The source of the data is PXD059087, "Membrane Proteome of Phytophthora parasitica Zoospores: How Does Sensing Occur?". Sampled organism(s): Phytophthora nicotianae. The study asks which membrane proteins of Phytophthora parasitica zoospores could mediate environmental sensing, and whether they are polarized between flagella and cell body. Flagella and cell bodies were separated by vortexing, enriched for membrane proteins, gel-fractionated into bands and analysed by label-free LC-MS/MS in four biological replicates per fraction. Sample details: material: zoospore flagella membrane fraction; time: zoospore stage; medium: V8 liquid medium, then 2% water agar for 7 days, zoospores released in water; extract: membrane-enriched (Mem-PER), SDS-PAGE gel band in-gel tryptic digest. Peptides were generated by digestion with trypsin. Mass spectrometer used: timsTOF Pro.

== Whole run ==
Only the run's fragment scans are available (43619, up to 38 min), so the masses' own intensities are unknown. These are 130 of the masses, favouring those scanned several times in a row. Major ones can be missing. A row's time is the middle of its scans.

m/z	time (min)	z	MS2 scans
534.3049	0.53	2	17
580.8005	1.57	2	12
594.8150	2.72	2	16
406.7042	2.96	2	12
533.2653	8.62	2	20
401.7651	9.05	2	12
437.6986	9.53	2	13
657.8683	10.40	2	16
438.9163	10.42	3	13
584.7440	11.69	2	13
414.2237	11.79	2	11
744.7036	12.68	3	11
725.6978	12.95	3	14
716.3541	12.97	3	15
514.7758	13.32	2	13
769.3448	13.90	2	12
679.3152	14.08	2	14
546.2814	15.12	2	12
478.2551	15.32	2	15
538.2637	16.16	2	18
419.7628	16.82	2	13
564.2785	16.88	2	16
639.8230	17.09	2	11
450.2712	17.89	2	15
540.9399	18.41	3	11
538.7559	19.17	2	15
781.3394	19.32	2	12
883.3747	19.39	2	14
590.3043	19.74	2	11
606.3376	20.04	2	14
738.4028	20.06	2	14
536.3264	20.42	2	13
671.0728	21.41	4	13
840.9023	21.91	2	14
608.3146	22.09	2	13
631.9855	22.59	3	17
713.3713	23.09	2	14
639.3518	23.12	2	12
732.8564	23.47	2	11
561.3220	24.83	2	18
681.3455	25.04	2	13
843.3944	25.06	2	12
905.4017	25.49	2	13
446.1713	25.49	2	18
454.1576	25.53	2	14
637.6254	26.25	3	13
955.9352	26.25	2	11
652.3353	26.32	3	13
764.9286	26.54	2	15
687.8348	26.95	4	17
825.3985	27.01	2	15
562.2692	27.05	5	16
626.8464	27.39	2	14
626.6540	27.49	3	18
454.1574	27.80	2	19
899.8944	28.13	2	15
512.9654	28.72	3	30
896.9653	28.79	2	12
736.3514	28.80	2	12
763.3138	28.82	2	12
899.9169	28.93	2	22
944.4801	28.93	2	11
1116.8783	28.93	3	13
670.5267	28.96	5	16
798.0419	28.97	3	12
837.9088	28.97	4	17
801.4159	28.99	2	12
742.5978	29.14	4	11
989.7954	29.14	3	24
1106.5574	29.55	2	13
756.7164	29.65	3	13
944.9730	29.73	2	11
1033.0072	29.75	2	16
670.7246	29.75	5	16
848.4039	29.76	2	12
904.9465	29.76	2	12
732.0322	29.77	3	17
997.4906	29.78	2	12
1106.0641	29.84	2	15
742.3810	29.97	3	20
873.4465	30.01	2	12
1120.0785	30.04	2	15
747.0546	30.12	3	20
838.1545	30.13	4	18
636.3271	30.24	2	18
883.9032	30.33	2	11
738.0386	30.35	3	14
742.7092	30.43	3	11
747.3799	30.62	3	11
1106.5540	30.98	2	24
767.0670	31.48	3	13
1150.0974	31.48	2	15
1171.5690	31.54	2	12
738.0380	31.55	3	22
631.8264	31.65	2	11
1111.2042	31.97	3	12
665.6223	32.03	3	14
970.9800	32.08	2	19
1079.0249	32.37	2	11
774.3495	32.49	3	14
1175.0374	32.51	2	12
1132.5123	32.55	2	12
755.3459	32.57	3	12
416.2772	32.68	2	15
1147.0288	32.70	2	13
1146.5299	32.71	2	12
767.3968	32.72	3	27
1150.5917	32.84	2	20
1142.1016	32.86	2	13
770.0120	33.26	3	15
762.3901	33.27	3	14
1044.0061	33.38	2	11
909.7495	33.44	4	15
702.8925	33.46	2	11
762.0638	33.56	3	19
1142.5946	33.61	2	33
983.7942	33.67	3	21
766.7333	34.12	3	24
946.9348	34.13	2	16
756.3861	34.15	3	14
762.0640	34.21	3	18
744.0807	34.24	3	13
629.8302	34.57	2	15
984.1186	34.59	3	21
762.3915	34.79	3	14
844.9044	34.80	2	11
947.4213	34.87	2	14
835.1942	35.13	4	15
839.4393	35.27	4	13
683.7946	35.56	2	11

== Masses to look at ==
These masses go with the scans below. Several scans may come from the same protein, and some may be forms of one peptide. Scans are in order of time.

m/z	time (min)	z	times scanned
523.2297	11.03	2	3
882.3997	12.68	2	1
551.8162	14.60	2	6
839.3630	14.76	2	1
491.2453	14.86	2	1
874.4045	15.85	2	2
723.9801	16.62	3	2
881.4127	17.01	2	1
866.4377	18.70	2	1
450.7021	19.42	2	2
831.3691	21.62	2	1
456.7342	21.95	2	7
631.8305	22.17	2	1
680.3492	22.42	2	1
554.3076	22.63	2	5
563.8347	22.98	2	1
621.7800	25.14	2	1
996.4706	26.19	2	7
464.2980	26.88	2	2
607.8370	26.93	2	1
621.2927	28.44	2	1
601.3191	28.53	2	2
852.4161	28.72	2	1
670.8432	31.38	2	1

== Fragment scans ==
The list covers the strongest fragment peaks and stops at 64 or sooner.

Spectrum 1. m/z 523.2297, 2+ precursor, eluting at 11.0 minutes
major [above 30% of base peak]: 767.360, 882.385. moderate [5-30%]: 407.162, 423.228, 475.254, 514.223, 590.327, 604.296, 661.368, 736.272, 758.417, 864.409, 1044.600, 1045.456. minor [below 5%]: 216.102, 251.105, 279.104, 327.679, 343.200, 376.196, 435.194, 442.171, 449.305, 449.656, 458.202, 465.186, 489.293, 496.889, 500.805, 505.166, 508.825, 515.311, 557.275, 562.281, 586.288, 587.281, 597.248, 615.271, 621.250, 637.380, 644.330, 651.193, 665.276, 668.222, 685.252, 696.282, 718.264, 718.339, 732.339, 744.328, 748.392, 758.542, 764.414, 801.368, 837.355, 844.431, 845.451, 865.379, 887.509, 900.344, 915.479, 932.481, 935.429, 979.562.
Labelled peaks:
- y(4), 475.254
- y(5), 604.296
- y(6), 767.360
- y(7), 882.385
- b(5), 685.252
- y(3)-H2O, 343.200
- y(5)-H2O, 586.288
- b(5)-NH3, 668.222
- a(2), 251.105
- parent-H2O++, 514.223
- parent, 1045.456
Leading candidate: YDYENVDK
Reliability: 99%
Source protein: Uncharacterized protein (L914_17635, W2MGI8)
Apparently also in the isolation window: LSSPATLNSR [z=2] - y(3) 376.196, y(5) 590.327, y(6) 661.368, y(7) 758.417, y(8) 845.451, y(9) 932.481

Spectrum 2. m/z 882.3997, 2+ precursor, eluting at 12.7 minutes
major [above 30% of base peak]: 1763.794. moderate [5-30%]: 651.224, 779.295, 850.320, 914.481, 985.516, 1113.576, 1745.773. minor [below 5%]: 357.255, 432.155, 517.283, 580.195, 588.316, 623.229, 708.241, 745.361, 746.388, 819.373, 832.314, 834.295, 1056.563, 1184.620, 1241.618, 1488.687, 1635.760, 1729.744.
Labelled peaks:
- y(3), 357.255
- y(4), 517.283
- y(5), 588.316
- y(7), 746.388
- y(9), 914.481
- y(10), 985.516
- y(11), 1056.563
- y(12), 1113.576
- y(13), 1184.620
- y(14), 1241.618
- y(16), 1488.687
- y(17), 1635.760
- b(6), 580.195
- b(7), 651.224
- b(8), 708.241
- b(9), 779.295
- b(10), 850.320
- b(10)-H2O, 832.314
- a(7), 623.229
- parent, 1763.794
Leading candidate: GAM(ox)C(cam)SGAGAAPAGTAC(cam)PLK
Reliability: 99%
Source protein: Uncharacterized protein (L916_14583, W2IH92)

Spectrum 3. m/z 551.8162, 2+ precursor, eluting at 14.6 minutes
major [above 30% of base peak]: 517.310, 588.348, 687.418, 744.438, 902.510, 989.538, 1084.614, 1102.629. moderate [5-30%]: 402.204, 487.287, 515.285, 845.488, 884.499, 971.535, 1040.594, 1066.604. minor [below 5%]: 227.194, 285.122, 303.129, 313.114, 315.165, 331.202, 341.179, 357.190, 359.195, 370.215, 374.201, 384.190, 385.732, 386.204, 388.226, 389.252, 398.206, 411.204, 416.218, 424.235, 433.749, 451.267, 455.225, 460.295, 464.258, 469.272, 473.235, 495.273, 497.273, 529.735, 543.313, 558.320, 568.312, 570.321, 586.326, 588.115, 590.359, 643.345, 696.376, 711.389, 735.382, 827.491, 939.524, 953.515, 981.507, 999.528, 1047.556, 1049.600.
Labelled peaks:
- y(3), 389.252
- y(4), 460.295
- y(5), 517.310
- y(6), 588.348
- y(7), 687.418
- y(8), 744.438
- y(9), 845.488
- y(10), 902.510
- y(11), 989.538
- y(11)++, 495.273
- b(4), 359.195
- b(5), 416.218
- b(6), 515.285
- b(7), 586.326
- b(8), 643.345
- y(10)-H2O, 884.499
- y(11)-H2O, 971.535
- b(4)-H2O, 341.179
- b(5)-H2O, 398.206
- b(6)-H2O, 497.273
- b(7)-H2O, 568.312
- b(9)-H2O, 696.376
- a(4), 331.202
- a(6), 487.287
- parent, 1102.629
- int(SGTG), 303.129
- int(GTGV), 315.165
Leading candidate: LSGTGVAGATIR
Reliability: 99%
Source protein: Uncharacterized protein (L914_17635, W2MGI8)

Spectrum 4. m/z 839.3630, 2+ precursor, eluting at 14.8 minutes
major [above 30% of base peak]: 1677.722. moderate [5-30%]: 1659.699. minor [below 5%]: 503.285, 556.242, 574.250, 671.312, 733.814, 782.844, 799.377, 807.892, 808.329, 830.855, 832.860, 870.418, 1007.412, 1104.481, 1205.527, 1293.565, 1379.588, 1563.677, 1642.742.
Labelled peaks:
- y(5), 671.312
- y(6), 799.377
- y(7), 870.418
- y(9), 1104.481
- y(10), 1205.527
- y(12), 1379.588
- y(13)++, 733.814
- y(14), 1563.677
- b(6), 574.250
- b(8), 808.329
- b(10), 1007.412
- b(6)-H2O, 556.242
- parent-NH3++, 830.855
- parent, 1677.722
Leading candidate: NPSSSTSM(ox)AQFDAYR
Reliability: 99%
Source protein: Uncharacterized protein (L914_17635, W2MGI8)

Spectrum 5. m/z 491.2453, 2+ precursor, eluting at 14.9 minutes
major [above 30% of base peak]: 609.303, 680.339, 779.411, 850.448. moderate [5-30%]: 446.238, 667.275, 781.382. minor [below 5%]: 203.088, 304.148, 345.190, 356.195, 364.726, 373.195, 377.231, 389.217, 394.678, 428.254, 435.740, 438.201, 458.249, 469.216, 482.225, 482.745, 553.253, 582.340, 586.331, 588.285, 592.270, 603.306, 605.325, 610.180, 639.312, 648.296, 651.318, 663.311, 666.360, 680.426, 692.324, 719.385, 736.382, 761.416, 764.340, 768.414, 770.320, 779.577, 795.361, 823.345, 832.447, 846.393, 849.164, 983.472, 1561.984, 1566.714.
Labelled peaks:
- y(3), 389.217
- y(4), 446.238
- y(5), 609.303
- y(6), 680.339
- y(7), 779.411
- y(8), 850.448
- b(2), 203.088
- b(4), 373.195
- y(5)-NH3, 592.270
- y(6)-NH3, 663.311
Leading candidate: MAVAYGVDR
Reliability: 99%
Source protein: Uncharacterized protein (L914_17635, W2MGI8)

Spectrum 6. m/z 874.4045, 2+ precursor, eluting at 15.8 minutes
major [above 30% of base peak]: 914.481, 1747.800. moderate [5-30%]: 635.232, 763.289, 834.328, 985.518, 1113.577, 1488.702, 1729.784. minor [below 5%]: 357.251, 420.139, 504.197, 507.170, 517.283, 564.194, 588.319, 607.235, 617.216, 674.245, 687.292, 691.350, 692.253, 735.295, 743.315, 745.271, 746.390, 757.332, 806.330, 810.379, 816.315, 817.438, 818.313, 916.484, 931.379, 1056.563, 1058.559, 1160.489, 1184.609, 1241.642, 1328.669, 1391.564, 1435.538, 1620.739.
Against scan 2, this peptide measures about 15.99 Da lighter. Recurring here: that scan's y(7), y(9), y(10), y(11), y(12), y(13), y(14) and y(16). Shifted by that mass: scan 2's b(6) to 564.194, b(7) to 635.232, b(8) to 692.253, b(9) to 763.289, b(10) to 834.328.
Labelled peaks:
- y(3), 357.251
- y(4), 517.283
- y(5), 588.319
- y(7), 746.390
- y(9), 914.481
- y(10), 985.518
- y(11), 1056.563
- y(12), 1113.577
- y(13), 1184.609
- y(14), 1241.642
- y(15), 1328.669
- y(16), 1488.702
- y(17)++, 810.379
- b(4), 420.139
- b(5), 507.170
- b(6), 564.194
- b(7), 635.232
- b(8), 692.253
- b(9), 763.289
- b(10), 834.328
- b(11), 931.379
- b(14), 1160.489
- b(16), 1391.564
- b(7)-H2O, 617.216
- b(8)-H2O, 674.245
- b(10)-H2O, 816.315
- a(7), 607.235
- a(9), 735.295
- a(10), 806.330
- parent, 1747.800
Leading candidate: GAMC(cam)SGAGAAPAGTAC(cam)PLK
Reliability: 99%
Source protein: Uncharacterized protein (L916_14583, W2IH92)

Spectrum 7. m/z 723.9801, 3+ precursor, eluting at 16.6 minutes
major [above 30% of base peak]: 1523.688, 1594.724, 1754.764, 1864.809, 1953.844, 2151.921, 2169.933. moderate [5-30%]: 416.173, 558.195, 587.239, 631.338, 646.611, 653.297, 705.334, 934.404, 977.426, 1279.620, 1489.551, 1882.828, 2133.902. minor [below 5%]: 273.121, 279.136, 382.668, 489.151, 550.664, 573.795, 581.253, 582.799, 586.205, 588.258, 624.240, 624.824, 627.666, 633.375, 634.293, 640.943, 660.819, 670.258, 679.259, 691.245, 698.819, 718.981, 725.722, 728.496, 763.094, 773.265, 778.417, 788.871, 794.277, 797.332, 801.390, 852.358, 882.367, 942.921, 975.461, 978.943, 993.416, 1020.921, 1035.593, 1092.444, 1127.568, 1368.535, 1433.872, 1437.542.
Labelled peaks:
- y(5), 631.338
- y(6), 778.417
- y(9)++, 582.799
- y(10), 1279.620
- y(12), 1523.688
- y(13), 1594.724
- y(14), 1754.764
- y(15), 1882.828
- y(16), 1953.844
- y(16)++, 977.426
- b(4), 416.173
- y(9)-H2O++, 573.795
- y(13)-H2O++, 788.871
- y(15)-H2O, 1864.809
- b(5)-H2O, 558.195
- parent, 2169.933
Leading candidate: ESAQC(cam)ADEDEKEFQNIEK
Reliability: 99%
Source protein: Uncharacterized protein (L914_17635, W2MGI8)

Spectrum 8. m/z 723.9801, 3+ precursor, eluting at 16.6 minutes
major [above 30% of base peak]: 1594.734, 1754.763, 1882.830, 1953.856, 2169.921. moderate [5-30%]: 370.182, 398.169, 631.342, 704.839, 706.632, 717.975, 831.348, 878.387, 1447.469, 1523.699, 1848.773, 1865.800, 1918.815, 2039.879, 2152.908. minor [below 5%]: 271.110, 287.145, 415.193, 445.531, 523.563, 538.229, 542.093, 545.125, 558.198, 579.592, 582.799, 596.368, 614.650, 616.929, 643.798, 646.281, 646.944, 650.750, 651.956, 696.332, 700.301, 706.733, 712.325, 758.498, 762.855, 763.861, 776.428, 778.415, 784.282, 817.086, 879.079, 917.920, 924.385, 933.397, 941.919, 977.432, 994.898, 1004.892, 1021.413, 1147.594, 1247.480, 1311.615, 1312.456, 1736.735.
Same precursor as scan 7 and at about the same time. Recurring here: scan 7's y(6), y(9)++, y(12), y(13), y(14), y(15), y(16) and y(16)++.
Labelled peaks:
- y(5), 631.342
- y(6), 778.415
- y(9)++, 582.799
- y(11)++, 704.839
- y(12), 1523.699
- y(13), 1594.734
- y(14), 1754.763
- y(15), 1882.830
- y(15)++, 941.919
- y(16), 1953.856
- y(16)++, 977.432
- y(16)+++, 651.956
- y(11)-NH3++, 696.332
- y(14)-H2O, 1736.735
- y(15)-NH3, 1865.800
- y(15)-NH3++, 933.397
- b(4)-H2O, 398.169
- b(5)-H2O, 558.198
- parent-H2O+++, 717.975
Leading candidate: ESAQC(cam)ADEDEKEFQNIEK
Reliability: 99%
Source protein: Uncharacterized protein (L914_17635, W2MGI8)

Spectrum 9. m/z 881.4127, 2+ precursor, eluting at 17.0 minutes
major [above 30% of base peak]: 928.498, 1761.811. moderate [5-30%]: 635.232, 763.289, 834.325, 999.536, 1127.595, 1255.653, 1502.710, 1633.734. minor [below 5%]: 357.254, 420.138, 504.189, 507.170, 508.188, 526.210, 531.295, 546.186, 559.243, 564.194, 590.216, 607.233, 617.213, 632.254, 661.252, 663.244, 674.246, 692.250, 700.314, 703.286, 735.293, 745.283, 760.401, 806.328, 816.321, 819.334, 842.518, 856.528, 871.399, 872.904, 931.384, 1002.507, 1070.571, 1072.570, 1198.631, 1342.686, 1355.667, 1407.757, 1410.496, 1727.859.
Against scan 6, the neutral mass is about 14.02 Da heavier. Shared peaks include that scan's b(5), b(6), b(7), b(8), b(9), b(10), b(11) and y(3). Moved by the same mass: scan 6's y(4) to 531.295, y(7) to 760.401, y(9) to 928.498, y(10) to 999.536, y(11) to 1070.571.
Labelled peaks:
- y(3), 357.254
- y(4), 531.295
- y(7), 760.401
- y(9), 928.498
- y(10), 999.536
- y(11), 1070.571
- y(12), 1127.595
- y(13), 1198.631
- y(14), 1255.653
- y(15), 1342.686
- y(16), 1502.710
- y(17), 1633.734
- b(4), 420.138
- b(5), 507.170
- b(6), 564.194
- b(7), 635.232
- b(8), 692.250
- b(9), 763.289
- b(10), 834.325
- b(11), 931.384
- b(6)-H2O, 546.186
- b(7)-H2O, 617.213
- b(8)-H2O, 674.246
- b(9)-H2O, 745.283
- b(10)-H2O, 816.321
- a(7), 607.233
- a(9), 735.293
- a(10), 806.328
- parent-NH3++, 872.904
- parent, 1761.811
Leading candidate: GAMC(cam)SGAGAAPAGTAC(pam)PLK
Reliability: 70%
Source protein: Uncharacterized protein (L916_14583, W2IH92), if the peptide is right

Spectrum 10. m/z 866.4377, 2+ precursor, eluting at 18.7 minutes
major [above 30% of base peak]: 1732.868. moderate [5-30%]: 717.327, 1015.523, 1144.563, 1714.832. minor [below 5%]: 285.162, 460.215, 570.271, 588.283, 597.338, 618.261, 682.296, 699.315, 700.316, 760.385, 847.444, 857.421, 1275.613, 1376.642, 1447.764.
Labelled peaks:
- y(6), 597.338
- y(7), 760.385
- y(8), 847.444
- y(10), 1015.523
- y(11), 1144.563
- y(12), 1275.613
- y(13), 1376.642
- b(6), 588.283
- b(7), 717.327
- b(6)-H2O, 570.271
- b(7)-H2O, 699.315
- parent-H2O++, 857.421
Leading candidate: VNAATMEPASYPANPAK
Reliability: 90%
Source protein: Uncharacterized protein (L914_17635, W2MGI8)

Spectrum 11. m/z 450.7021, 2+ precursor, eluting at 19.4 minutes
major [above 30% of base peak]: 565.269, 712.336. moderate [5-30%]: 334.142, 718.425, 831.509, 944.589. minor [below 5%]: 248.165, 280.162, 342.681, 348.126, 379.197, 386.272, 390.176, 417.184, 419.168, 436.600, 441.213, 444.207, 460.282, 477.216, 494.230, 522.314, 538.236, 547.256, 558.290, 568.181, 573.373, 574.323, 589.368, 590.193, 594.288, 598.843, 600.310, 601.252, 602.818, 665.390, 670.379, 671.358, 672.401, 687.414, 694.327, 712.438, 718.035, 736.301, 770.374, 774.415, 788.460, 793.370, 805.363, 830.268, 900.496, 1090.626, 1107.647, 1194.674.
Labelled peaks:
- y(2), 248.165
- y(3), 379.197
- y(4), 494.230
- y(5), 565.269
- y(6), 712.336
- y(5)-H2O, 547.256
- y(6)-H2O, 694.327
- int(FAD), 334.142
- int(DMT), 348.126
Leading candidate: GMFADMTK
Reliability: 99%
Source protein: Uncharacterized protein (L914_17635, W2MGI8)

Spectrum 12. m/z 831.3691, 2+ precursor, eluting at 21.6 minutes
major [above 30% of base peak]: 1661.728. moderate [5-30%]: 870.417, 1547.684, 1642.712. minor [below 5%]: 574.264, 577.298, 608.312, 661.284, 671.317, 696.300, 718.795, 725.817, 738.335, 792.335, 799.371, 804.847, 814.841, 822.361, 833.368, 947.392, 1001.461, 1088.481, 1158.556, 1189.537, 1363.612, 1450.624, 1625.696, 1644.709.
Relative to scan 4, this peptide measures about 15.99 Da lighter. The peaks in common include that scan's y(5), y(6) and y(7). Shifted by that mass, divided by the ion's charge: that scan's b(8) to 792.335, y(9) to 1088.481, y(10) to 1189.537, y(12) to 1363.612, y(13)++ to 725.817.
Labelled peaks:
- y(5), 671.317
- y(6), 799.371
- y(7), 870.417
- y(8), 1001.461
- y(9), 1088.481
- y(10), 1189.537
- y(12), 1363.612
- y(13), 1450.624
- y(13)++, 725.817
- y(14), 1547.684
- b(7), 661.284
- b(8), 792.335
- parent-H2O++, 822.361
- parent, 1661.728
Leading candidate: NPSSSTSMAQFDAYR
Reliability: 99%
Source protein: Uncharacterized protein (L914_17635, W2MGI8)

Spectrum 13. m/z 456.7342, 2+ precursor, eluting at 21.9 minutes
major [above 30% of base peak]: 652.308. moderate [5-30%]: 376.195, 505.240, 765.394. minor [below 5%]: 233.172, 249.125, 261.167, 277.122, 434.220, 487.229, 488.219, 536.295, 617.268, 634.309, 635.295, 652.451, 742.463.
Labelled peaks:
- y(4), 376.195
- y(5), 505.240
- y(6), 652.308
- y(7), 765.394
- y(5)-H2O, 487.229
- y(5)-NH3, 488.219
Leading candidate: FLFEGGSR
Reliability: 99%
Source protein: Uncharacterized protein (L914_17635, W2MGI8)

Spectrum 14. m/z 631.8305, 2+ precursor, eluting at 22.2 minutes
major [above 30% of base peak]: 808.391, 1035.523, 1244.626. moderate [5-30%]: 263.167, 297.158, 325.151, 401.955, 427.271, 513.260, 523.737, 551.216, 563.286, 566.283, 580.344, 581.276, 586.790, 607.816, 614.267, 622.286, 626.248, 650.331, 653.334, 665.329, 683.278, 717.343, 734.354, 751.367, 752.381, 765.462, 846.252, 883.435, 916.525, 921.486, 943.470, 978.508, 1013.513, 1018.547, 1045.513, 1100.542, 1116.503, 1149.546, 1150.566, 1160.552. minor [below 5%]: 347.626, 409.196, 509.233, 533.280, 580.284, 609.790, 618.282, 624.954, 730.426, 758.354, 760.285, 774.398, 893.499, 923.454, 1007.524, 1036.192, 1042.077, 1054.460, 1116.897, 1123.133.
Labelled peaks:
- y(5), 563.286
- y(6), 650.331
- y(7), 751.367
- y(8), 808.391
- y(9), 921.486
- y(10), 978.508
- y(11), 1035.523
- y(12), 1149.546
- y(7)-NH3, 734.354
- y(12)-H2O++, 566.283
- b(4)-NH3, 325.151
Leading candidate: LNGGLGTSMGLDK
Reliability: 99%
Source protein: Uncharacterized protein (L914_17635, W2MGI8)

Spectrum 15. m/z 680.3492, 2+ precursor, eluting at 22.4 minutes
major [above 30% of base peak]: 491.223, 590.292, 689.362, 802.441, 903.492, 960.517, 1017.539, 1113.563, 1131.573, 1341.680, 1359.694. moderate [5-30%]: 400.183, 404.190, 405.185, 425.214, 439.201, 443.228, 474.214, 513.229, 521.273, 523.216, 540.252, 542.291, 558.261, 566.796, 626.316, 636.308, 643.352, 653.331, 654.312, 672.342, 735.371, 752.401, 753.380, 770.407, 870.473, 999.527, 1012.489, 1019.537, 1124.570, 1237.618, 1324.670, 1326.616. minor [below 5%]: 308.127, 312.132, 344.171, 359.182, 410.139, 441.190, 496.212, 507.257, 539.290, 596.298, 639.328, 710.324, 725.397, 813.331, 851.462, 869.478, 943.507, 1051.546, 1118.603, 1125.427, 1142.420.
Labelled peaks:
- y(4), 404.190
- y(5), 491.223
- y(6), 590.292
- y(7), 689.362
- y(8), 802.441
- y(9), 903.492
- y(10), 960.517
- y(11), 1017.539
- y(12), 1131.573
- b(4), 400.183
- b(6), 558.261
- b(8), 770.407
- b(9), 869.478
- y(7)-NH3, 672.342
- y(11)-H2O, 999.527
- y(12)-H2O, 1113.563
- b(5)-H2O, 439.201
- b(7)-H2O, 653.331
- b(7)-NH3, 654.312
- b(8)-H2O, 752.401
- b(8)-NH3, 753.380
- b(9)-H2O, 851.462
- parent, 1359.694
Leading candidate: DLNGGTLVVSGDGR
Reliability: 99%
Source protein: Uncharacterized protein (L914_17635, W2MGI8)

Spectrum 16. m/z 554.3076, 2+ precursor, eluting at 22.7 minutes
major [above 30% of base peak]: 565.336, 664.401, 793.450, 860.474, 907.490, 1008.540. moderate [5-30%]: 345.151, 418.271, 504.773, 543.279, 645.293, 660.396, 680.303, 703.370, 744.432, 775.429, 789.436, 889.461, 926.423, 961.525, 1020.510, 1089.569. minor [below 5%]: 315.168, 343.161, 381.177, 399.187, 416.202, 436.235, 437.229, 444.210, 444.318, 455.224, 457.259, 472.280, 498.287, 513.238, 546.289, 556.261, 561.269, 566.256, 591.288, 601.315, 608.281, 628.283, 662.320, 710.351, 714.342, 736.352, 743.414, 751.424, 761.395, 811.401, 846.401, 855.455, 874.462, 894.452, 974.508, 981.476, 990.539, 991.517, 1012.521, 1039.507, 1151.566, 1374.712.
Labelled peaks:
- y(4), 418.271
- y(5), 565.336
- y(6), 664.401
- y(7), 793.450
- y(8), 907.490
- y(9), 1008.540
- y(9)++, 504.773
- b(3), 315.168
- b(4), 444.210
- b(5), 543.279
- b(8), 874.462
- y(7)-H2O, 775.429
- y(9)-H2O, 990.539
- y(9)-NH3, 991.517
- int(NEV), 343.161
Leading candidate: VTNEVFALSK
Reliability: 99%
Source protein: Uncharacterized protein (L914_17635, W2MGI8)

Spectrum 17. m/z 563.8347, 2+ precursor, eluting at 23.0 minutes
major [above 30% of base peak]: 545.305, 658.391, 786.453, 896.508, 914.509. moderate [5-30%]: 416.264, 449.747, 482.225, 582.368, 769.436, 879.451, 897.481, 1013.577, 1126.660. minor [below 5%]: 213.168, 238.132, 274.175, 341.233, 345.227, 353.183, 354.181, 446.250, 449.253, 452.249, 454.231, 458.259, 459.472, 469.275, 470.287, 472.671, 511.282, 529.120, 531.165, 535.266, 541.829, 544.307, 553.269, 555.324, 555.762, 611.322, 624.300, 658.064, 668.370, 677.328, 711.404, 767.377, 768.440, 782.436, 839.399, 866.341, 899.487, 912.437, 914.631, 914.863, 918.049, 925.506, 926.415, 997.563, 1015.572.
Labelled peaks:
- y(3), 345.227
- y(4), 416.264
- y(5), 545.305
- y(6), 658.391
- y(7), 786.453
- y(8), 914.509
- y(9), 1013.577
- b(4), 469.275
- b(5), 582.368
- b(6), 711.404
- b(7), 782.436
- y(7)-H2O, 768.440
- y(8)-H2O, 896.508
- y(8)-NH3, 897.481
- b(4)-NH3, 452.249
- parent-NH3++, 555.324
- parent, 1126.660
Leading candidate: LVQQLEAAVR
Reliability: 99%
Source protein: Uncharacterized protein (L914_17635, W2MGI8)

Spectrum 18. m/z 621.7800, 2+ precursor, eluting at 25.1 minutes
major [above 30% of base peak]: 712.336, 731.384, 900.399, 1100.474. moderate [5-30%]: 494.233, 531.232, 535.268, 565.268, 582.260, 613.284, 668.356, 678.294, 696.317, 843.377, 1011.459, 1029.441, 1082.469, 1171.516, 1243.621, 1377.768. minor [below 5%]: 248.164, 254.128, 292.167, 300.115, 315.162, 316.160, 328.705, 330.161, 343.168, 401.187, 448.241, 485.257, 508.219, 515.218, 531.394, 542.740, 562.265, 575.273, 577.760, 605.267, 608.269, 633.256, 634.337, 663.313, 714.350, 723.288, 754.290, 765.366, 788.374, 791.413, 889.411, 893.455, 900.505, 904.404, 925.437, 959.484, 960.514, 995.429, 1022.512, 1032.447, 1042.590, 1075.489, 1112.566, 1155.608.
Against scan 11, this peptide measures about 342.16 Da heavier. The peaks in common include that scan's y(2), y(4), y(5) and y(6).
Labelled peaks:
- y(2), 248.164
- y(4), 494.233
- y(5), 565.268
- y(6), 712.336
- y(7), 843.377
- y(8), 900.399
- y(9), 1029.441
- y(10), 1100.474
- y(11), 1171.516
- b(7), 678.294
- y(10)-H2O, 1082.469
Leading candidate: AAAEGMFADMTK
Reliability: 99%
Source protein: Uncharacterized protein (L914_17635, W2MGI8)

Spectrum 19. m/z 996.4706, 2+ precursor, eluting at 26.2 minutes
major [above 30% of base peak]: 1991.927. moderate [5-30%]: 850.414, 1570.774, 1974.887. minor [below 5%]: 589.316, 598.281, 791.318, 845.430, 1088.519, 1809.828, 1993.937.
Labelled peaks:
- y(5), 589.316
- y(8), 845.430
- y(10), 1088.519
- y(15), 1570.774
- y(16)++, 850.414
- b(7), 791.318
- int(PTGNLD), 598.281
Leading candidate: YEEPTGNLDQNAAEALEK
Reliability: 90%
Source protein: Uncharacterized protein (L914_17635, W2MGI8)

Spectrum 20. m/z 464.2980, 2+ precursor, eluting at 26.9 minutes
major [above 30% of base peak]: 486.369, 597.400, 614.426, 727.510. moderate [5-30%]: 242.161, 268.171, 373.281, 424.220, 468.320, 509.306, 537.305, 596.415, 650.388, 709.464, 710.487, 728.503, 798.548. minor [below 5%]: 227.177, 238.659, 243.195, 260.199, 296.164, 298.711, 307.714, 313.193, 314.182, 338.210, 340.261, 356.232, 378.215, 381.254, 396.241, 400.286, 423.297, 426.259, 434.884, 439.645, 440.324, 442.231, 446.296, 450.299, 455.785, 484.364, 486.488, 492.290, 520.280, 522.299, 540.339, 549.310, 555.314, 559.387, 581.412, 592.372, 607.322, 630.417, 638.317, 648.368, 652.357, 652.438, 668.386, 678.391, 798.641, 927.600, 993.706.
Labelled peaks:
- y(2), 260.199
- y(3), 373.281
- y(4), 486.369
- y(5), 614.426
- y(5)++, 307.714
- y(6), 727.510
- y(7), 798.548
- b(4), 442.231
- b(5), 555.314
- y(5)-NH3, 597.400
- y(6)-NH3, 710.487
- b(3)-H2O, 296.164
- b(4)-H2O, 424.220
- b(5)-H2O, 537.305
- b(6)-H2O, 650.388
- parent-NH3++, 455.785
- int(II), 227.177
- int(III), 340.261
- int(IQII), 468.320
Leading candidate: EAIQIIIK
Reliability: 99%
Source protein: Uncharacterized protein (L914_17635, W2MGI8)

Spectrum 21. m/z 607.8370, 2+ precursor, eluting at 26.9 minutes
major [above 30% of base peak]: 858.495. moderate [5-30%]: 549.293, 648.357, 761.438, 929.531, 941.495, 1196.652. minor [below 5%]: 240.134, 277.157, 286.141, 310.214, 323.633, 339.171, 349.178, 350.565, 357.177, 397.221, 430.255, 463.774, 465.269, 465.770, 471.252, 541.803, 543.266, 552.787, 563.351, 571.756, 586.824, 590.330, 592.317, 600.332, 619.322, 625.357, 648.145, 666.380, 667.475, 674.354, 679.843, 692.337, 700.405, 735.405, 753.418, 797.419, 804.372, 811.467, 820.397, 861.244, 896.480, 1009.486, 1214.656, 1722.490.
Labelled peaks:
- y(3), 349.178
- y(5), 549.293
- y(6), 648.357
- y(7), 761.438
- y(8), 858.495
- y(9), 929.531
- y(9)++, 465.269
- b(3), 286.141
- b(4), 357.177
- b(7), 666.380
- b(8), 753.418
- b(4)-H2O, 339.171
- b(8)-H2O, 735.405
- parent, 1214.656
- int(PIV), 310.214
- int(PIVSLD), 625.357
Leading candidate: EGVAPIVSLDSK
Reliability: 99%
Source protein: Uncharacterized protein (L914_17635, W2MGI8)

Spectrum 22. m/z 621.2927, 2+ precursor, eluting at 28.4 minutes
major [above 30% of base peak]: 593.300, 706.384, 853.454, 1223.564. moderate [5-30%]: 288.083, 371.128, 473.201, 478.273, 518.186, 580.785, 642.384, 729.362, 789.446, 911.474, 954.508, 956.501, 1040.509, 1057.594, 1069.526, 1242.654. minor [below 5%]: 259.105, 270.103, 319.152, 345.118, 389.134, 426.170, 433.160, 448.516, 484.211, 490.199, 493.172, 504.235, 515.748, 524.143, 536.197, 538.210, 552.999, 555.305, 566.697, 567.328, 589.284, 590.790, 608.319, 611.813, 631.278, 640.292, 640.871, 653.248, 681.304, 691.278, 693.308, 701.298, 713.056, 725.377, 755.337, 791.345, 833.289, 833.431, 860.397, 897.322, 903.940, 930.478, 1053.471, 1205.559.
Labelled peaks:
- y(4), 478.273
- y(5), 593.300
- y(6), 706.384
- y(7), 853.454
- y(8), 954.508
- y(9), 1069.526
- b(3), 288.083
- b(4), 389.134
- b(5), 536.197
- y(6)-CH4SO, 642.384
- b(4)-H2O, 371.128
- b(5)-H2O, 518.186
- b(6)-H2O, 631.278
Leading candidate: GDDTFLDIM(ox)AK
Reliability: 99%
Source protein: Uncharacterized protein (L914_17635, W2MGI8)

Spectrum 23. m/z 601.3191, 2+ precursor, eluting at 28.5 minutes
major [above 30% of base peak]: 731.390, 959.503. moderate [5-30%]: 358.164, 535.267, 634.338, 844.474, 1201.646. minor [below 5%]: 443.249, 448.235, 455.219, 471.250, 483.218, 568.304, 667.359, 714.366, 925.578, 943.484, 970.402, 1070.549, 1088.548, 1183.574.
Labelled peaks:
- y(3), 448.235
- y(4), 535.267
- y(5), 634.338
- y(6), 731.390
- y(7), 844.474
- y(8), 959.503
- y(9), 1088.548
- b(3), 358.164
- b(4), 471.250
- b(5), 568.304
- b(6), 667.359
- y(6)-NH3, 714.366
- y(9)-H2O, 1070.549
- a(4), 443.249
- int(EDLP), 455.219
Leading candidate: LEDLPVSLC(cam)R
Reliability: 99%
Source protein: Uncharacterized protein (L916_14583, W2IH92)

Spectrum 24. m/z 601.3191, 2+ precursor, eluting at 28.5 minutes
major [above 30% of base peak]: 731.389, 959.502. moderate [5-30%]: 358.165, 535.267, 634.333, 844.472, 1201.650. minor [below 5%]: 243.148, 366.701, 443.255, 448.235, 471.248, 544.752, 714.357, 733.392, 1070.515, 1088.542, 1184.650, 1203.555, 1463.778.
Same precursor as scan 23 and at about the same time. Shared peaks include that scan's b(4), y(3), y(4), y(5), y(6), y(7), y(8) and y(9).
Labelled peaks:
- y(3), 448.235
- y(4), 535.267
- y(5), 634.333
- y(6), 731.389
- y(7), 844.472
- y(8), 959.502
- y(9), 1088.542
- b(3), 358.165
- b(4), 471.248
- y(6)-NH3, 714.357
Leading candidate: LEDLPVSLC(cam)R
Reliability: 99%
Source protein: Uncharacterized protein (L916_14583, W2IH92)

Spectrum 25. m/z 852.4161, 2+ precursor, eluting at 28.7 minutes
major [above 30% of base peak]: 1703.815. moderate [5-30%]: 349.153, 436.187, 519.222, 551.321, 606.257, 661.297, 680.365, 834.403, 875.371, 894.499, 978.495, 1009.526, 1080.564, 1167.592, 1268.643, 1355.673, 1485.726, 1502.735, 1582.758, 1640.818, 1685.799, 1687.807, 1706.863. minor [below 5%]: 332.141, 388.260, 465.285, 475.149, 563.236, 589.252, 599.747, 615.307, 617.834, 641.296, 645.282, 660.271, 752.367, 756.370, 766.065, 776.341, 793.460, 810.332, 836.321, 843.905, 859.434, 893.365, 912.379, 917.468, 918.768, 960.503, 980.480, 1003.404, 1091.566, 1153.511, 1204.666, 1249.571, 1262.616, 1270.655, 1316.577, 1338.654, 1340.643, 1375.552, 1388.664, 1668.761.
Labelled peaks:
- y(3), 388.260
- y(4), 551.321
- y(5), 680.365
- y(6), 793.460
- y(7), 894.499
- y(8), 1009.526
- y(9), 1080.564
- y(10), 1167.592
- y(11), 1268.643
- y(12), 1355.673
- y(13), 1502.735
- b(3), 349.153
- b(4), 436.187
- b(8), 810.332
- b(11), 1153.511
- b(12), 1316.577
- y(12)-NH3, 1338.654
- y(13)-NH3, 1485.726
- b(5)-H2O, 519.222
- b(6)-H2O, 606.257
- b(9)-H2O, 893.365
- parent-NH3++, 843.905
- parent, 1703.815
Leading candidate: NSFSTSADTLEYLQK
Reliability: 99%
Source protein: Uncharacterized protein (L914_17635, W2MGI8)

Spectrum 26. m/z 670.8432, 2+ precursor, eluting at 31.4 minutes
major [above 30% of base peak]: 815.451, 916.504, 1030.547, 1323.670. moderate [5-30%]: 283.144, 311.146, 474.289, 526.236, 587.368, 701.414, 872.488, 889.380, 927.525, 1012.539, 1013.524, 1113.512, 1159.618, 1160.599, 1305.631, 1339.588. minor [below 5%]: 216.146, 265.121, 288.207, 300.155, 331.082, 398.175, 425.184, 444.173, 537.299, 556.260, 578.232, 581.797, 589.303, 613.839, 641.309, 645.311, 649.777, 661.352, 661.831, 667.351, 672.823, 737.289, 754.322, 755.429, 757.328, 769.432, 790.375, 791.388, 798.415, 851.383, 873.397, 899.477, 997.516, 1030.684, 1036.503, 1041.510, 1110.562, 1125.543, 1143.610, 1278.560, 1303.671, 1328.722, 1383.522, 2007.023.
Labelled peaks:
- y(2), 288.207
- y(3), 474.289
- y(4), 587.368
- y(5), 701.414
- y(6), 815.451
- y(7), 916.504
- y(8), 1030.547
- y(9)++, 589.303
- b(3), 425.184
- b(4), 526.236
- b(6), 754.322
- y(6)-NH3, 798.415
- y(7)-NH3, 899.477
- y(8)-H2O, 1012.539
- y(8)-NH3, 1013.524
- y(9)-H2O, 1159.618
- y(9)-NH3, 1160.599
- b(6)-NH3, 737.289
- a(2), 283.144
- parent-H2O++, 661.831
Leading candidate: YFNTNNLWIR
Reliability: 99%
Source protein: Uncharacterized protein (L914_17635, W2MGI8)

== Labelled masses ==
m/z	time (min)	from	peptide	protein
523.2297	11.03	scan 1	YDYENVDK	Uncharacterized protein (W2MGI8)
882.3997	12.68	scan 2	GAM(ox)C(cam)SGAGAAPAGTAC(cam)PLK	Uncharacterized protein (W2IH92)
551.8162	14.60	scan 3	LSGTGVAGATIR	Uncharacterized protein (W2MGI8)
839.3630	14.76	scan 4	NPSSSTSM(ox)AQFDAYR	Uncharacterized protein (W2MGI8)
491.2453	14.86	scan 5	MAVAYGVDR	Uncharacterized protein (W2MGI8)
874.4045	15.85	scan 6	GAMC(cam)SGAGAAPAGTAC(cam)PLK	Uncharacterized protein (W2IH92)
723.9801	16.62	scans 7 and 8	ESAQC(cam)ADEDEKEFQNIEK	Uncharacterized protein (W2MGI8)
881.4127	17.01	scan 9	GAMC(cam)SGAGAAPAGTAC(pam)PLK (uncertain)	Uncharacterized protein (W2IH92), if the peptide is right
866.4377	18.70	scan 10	VNAATMEPASYPANPAK	Uncharacterized protein (W2MGI8)
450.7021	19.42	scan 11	GMFADMTK	Uncharacterized protein (W2MGI8)
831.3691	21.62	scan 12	NPSSSTSMAQFDAYR	Uncharacterized protein (W2MGI8)
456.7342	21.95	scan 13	FLFEGGSR	Uncharacterized protein (W2MGI8)
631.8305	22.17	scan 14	LNGGLGTSMGLDK	Uncharacterized protein (W2MGI8)
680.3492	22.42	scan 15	DLNGGTLVVSGDGR	Uncharacterized protein (W2MGI8)
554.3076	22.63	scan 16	VTNEVFALSK	Uncharacterized protein (W2MGI8)
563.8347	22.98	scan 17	LVQQLEAAVR	Uncharacterized protein (W2MGI8)
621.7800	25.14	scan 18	AAAEGMFADMTK	Uncharacterized protein (W2MGI8)
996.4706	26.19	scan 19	YEEPTGNLDQNAAEALEK	Uncharacterized protein (W2MGI8)
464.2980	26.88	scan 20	EAIQIIIK	Uncharacterized protein (W2MGI8)
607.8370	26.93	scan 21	EGVAPIVSLDSK	Uncharacterized protein (W2MGI8)
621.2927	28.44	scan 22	GDDTFLDIM(ox)AK	Uncharacterized protein (W2MGI8)
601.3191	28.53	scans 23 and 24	LEDLPVSLC(cam)R	Uncharacterized protein (W2IH92)
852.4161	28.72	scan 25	NSFSTSADTLEYLQK	Uncharacterized protein (W2MGI8)
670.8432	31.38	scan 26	YFNTNNLWIR	Uncharacterized protein (W2MGI8)

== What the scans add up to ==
- Scans 1, 3, 4, 5, 7, 8, 10, 11, 12, 13, 14, 15, 16, 17, 18, 19, 20, 21, 22, 25 and 26: 19 peptides of Uncharacterized protein (L914_17635, W2MGI8). These scans cover residues 28-42, 113-125, 134-144, 163-177, 197-213, 301-318, 321-330, 425-436, 440-449, 560-573, 578-594, 656-665, 965-984, 1022-1029, 1034-1045 and 1051-1068 of its 1092 residues.
- Scans 2, 6, 23 and 24: 2 peptides of Uncharacterized protein (L916_14583, W2IH92). These scans cover residues 20-29 and 40-58 of its 429 residues. Scan 9 may belong here too.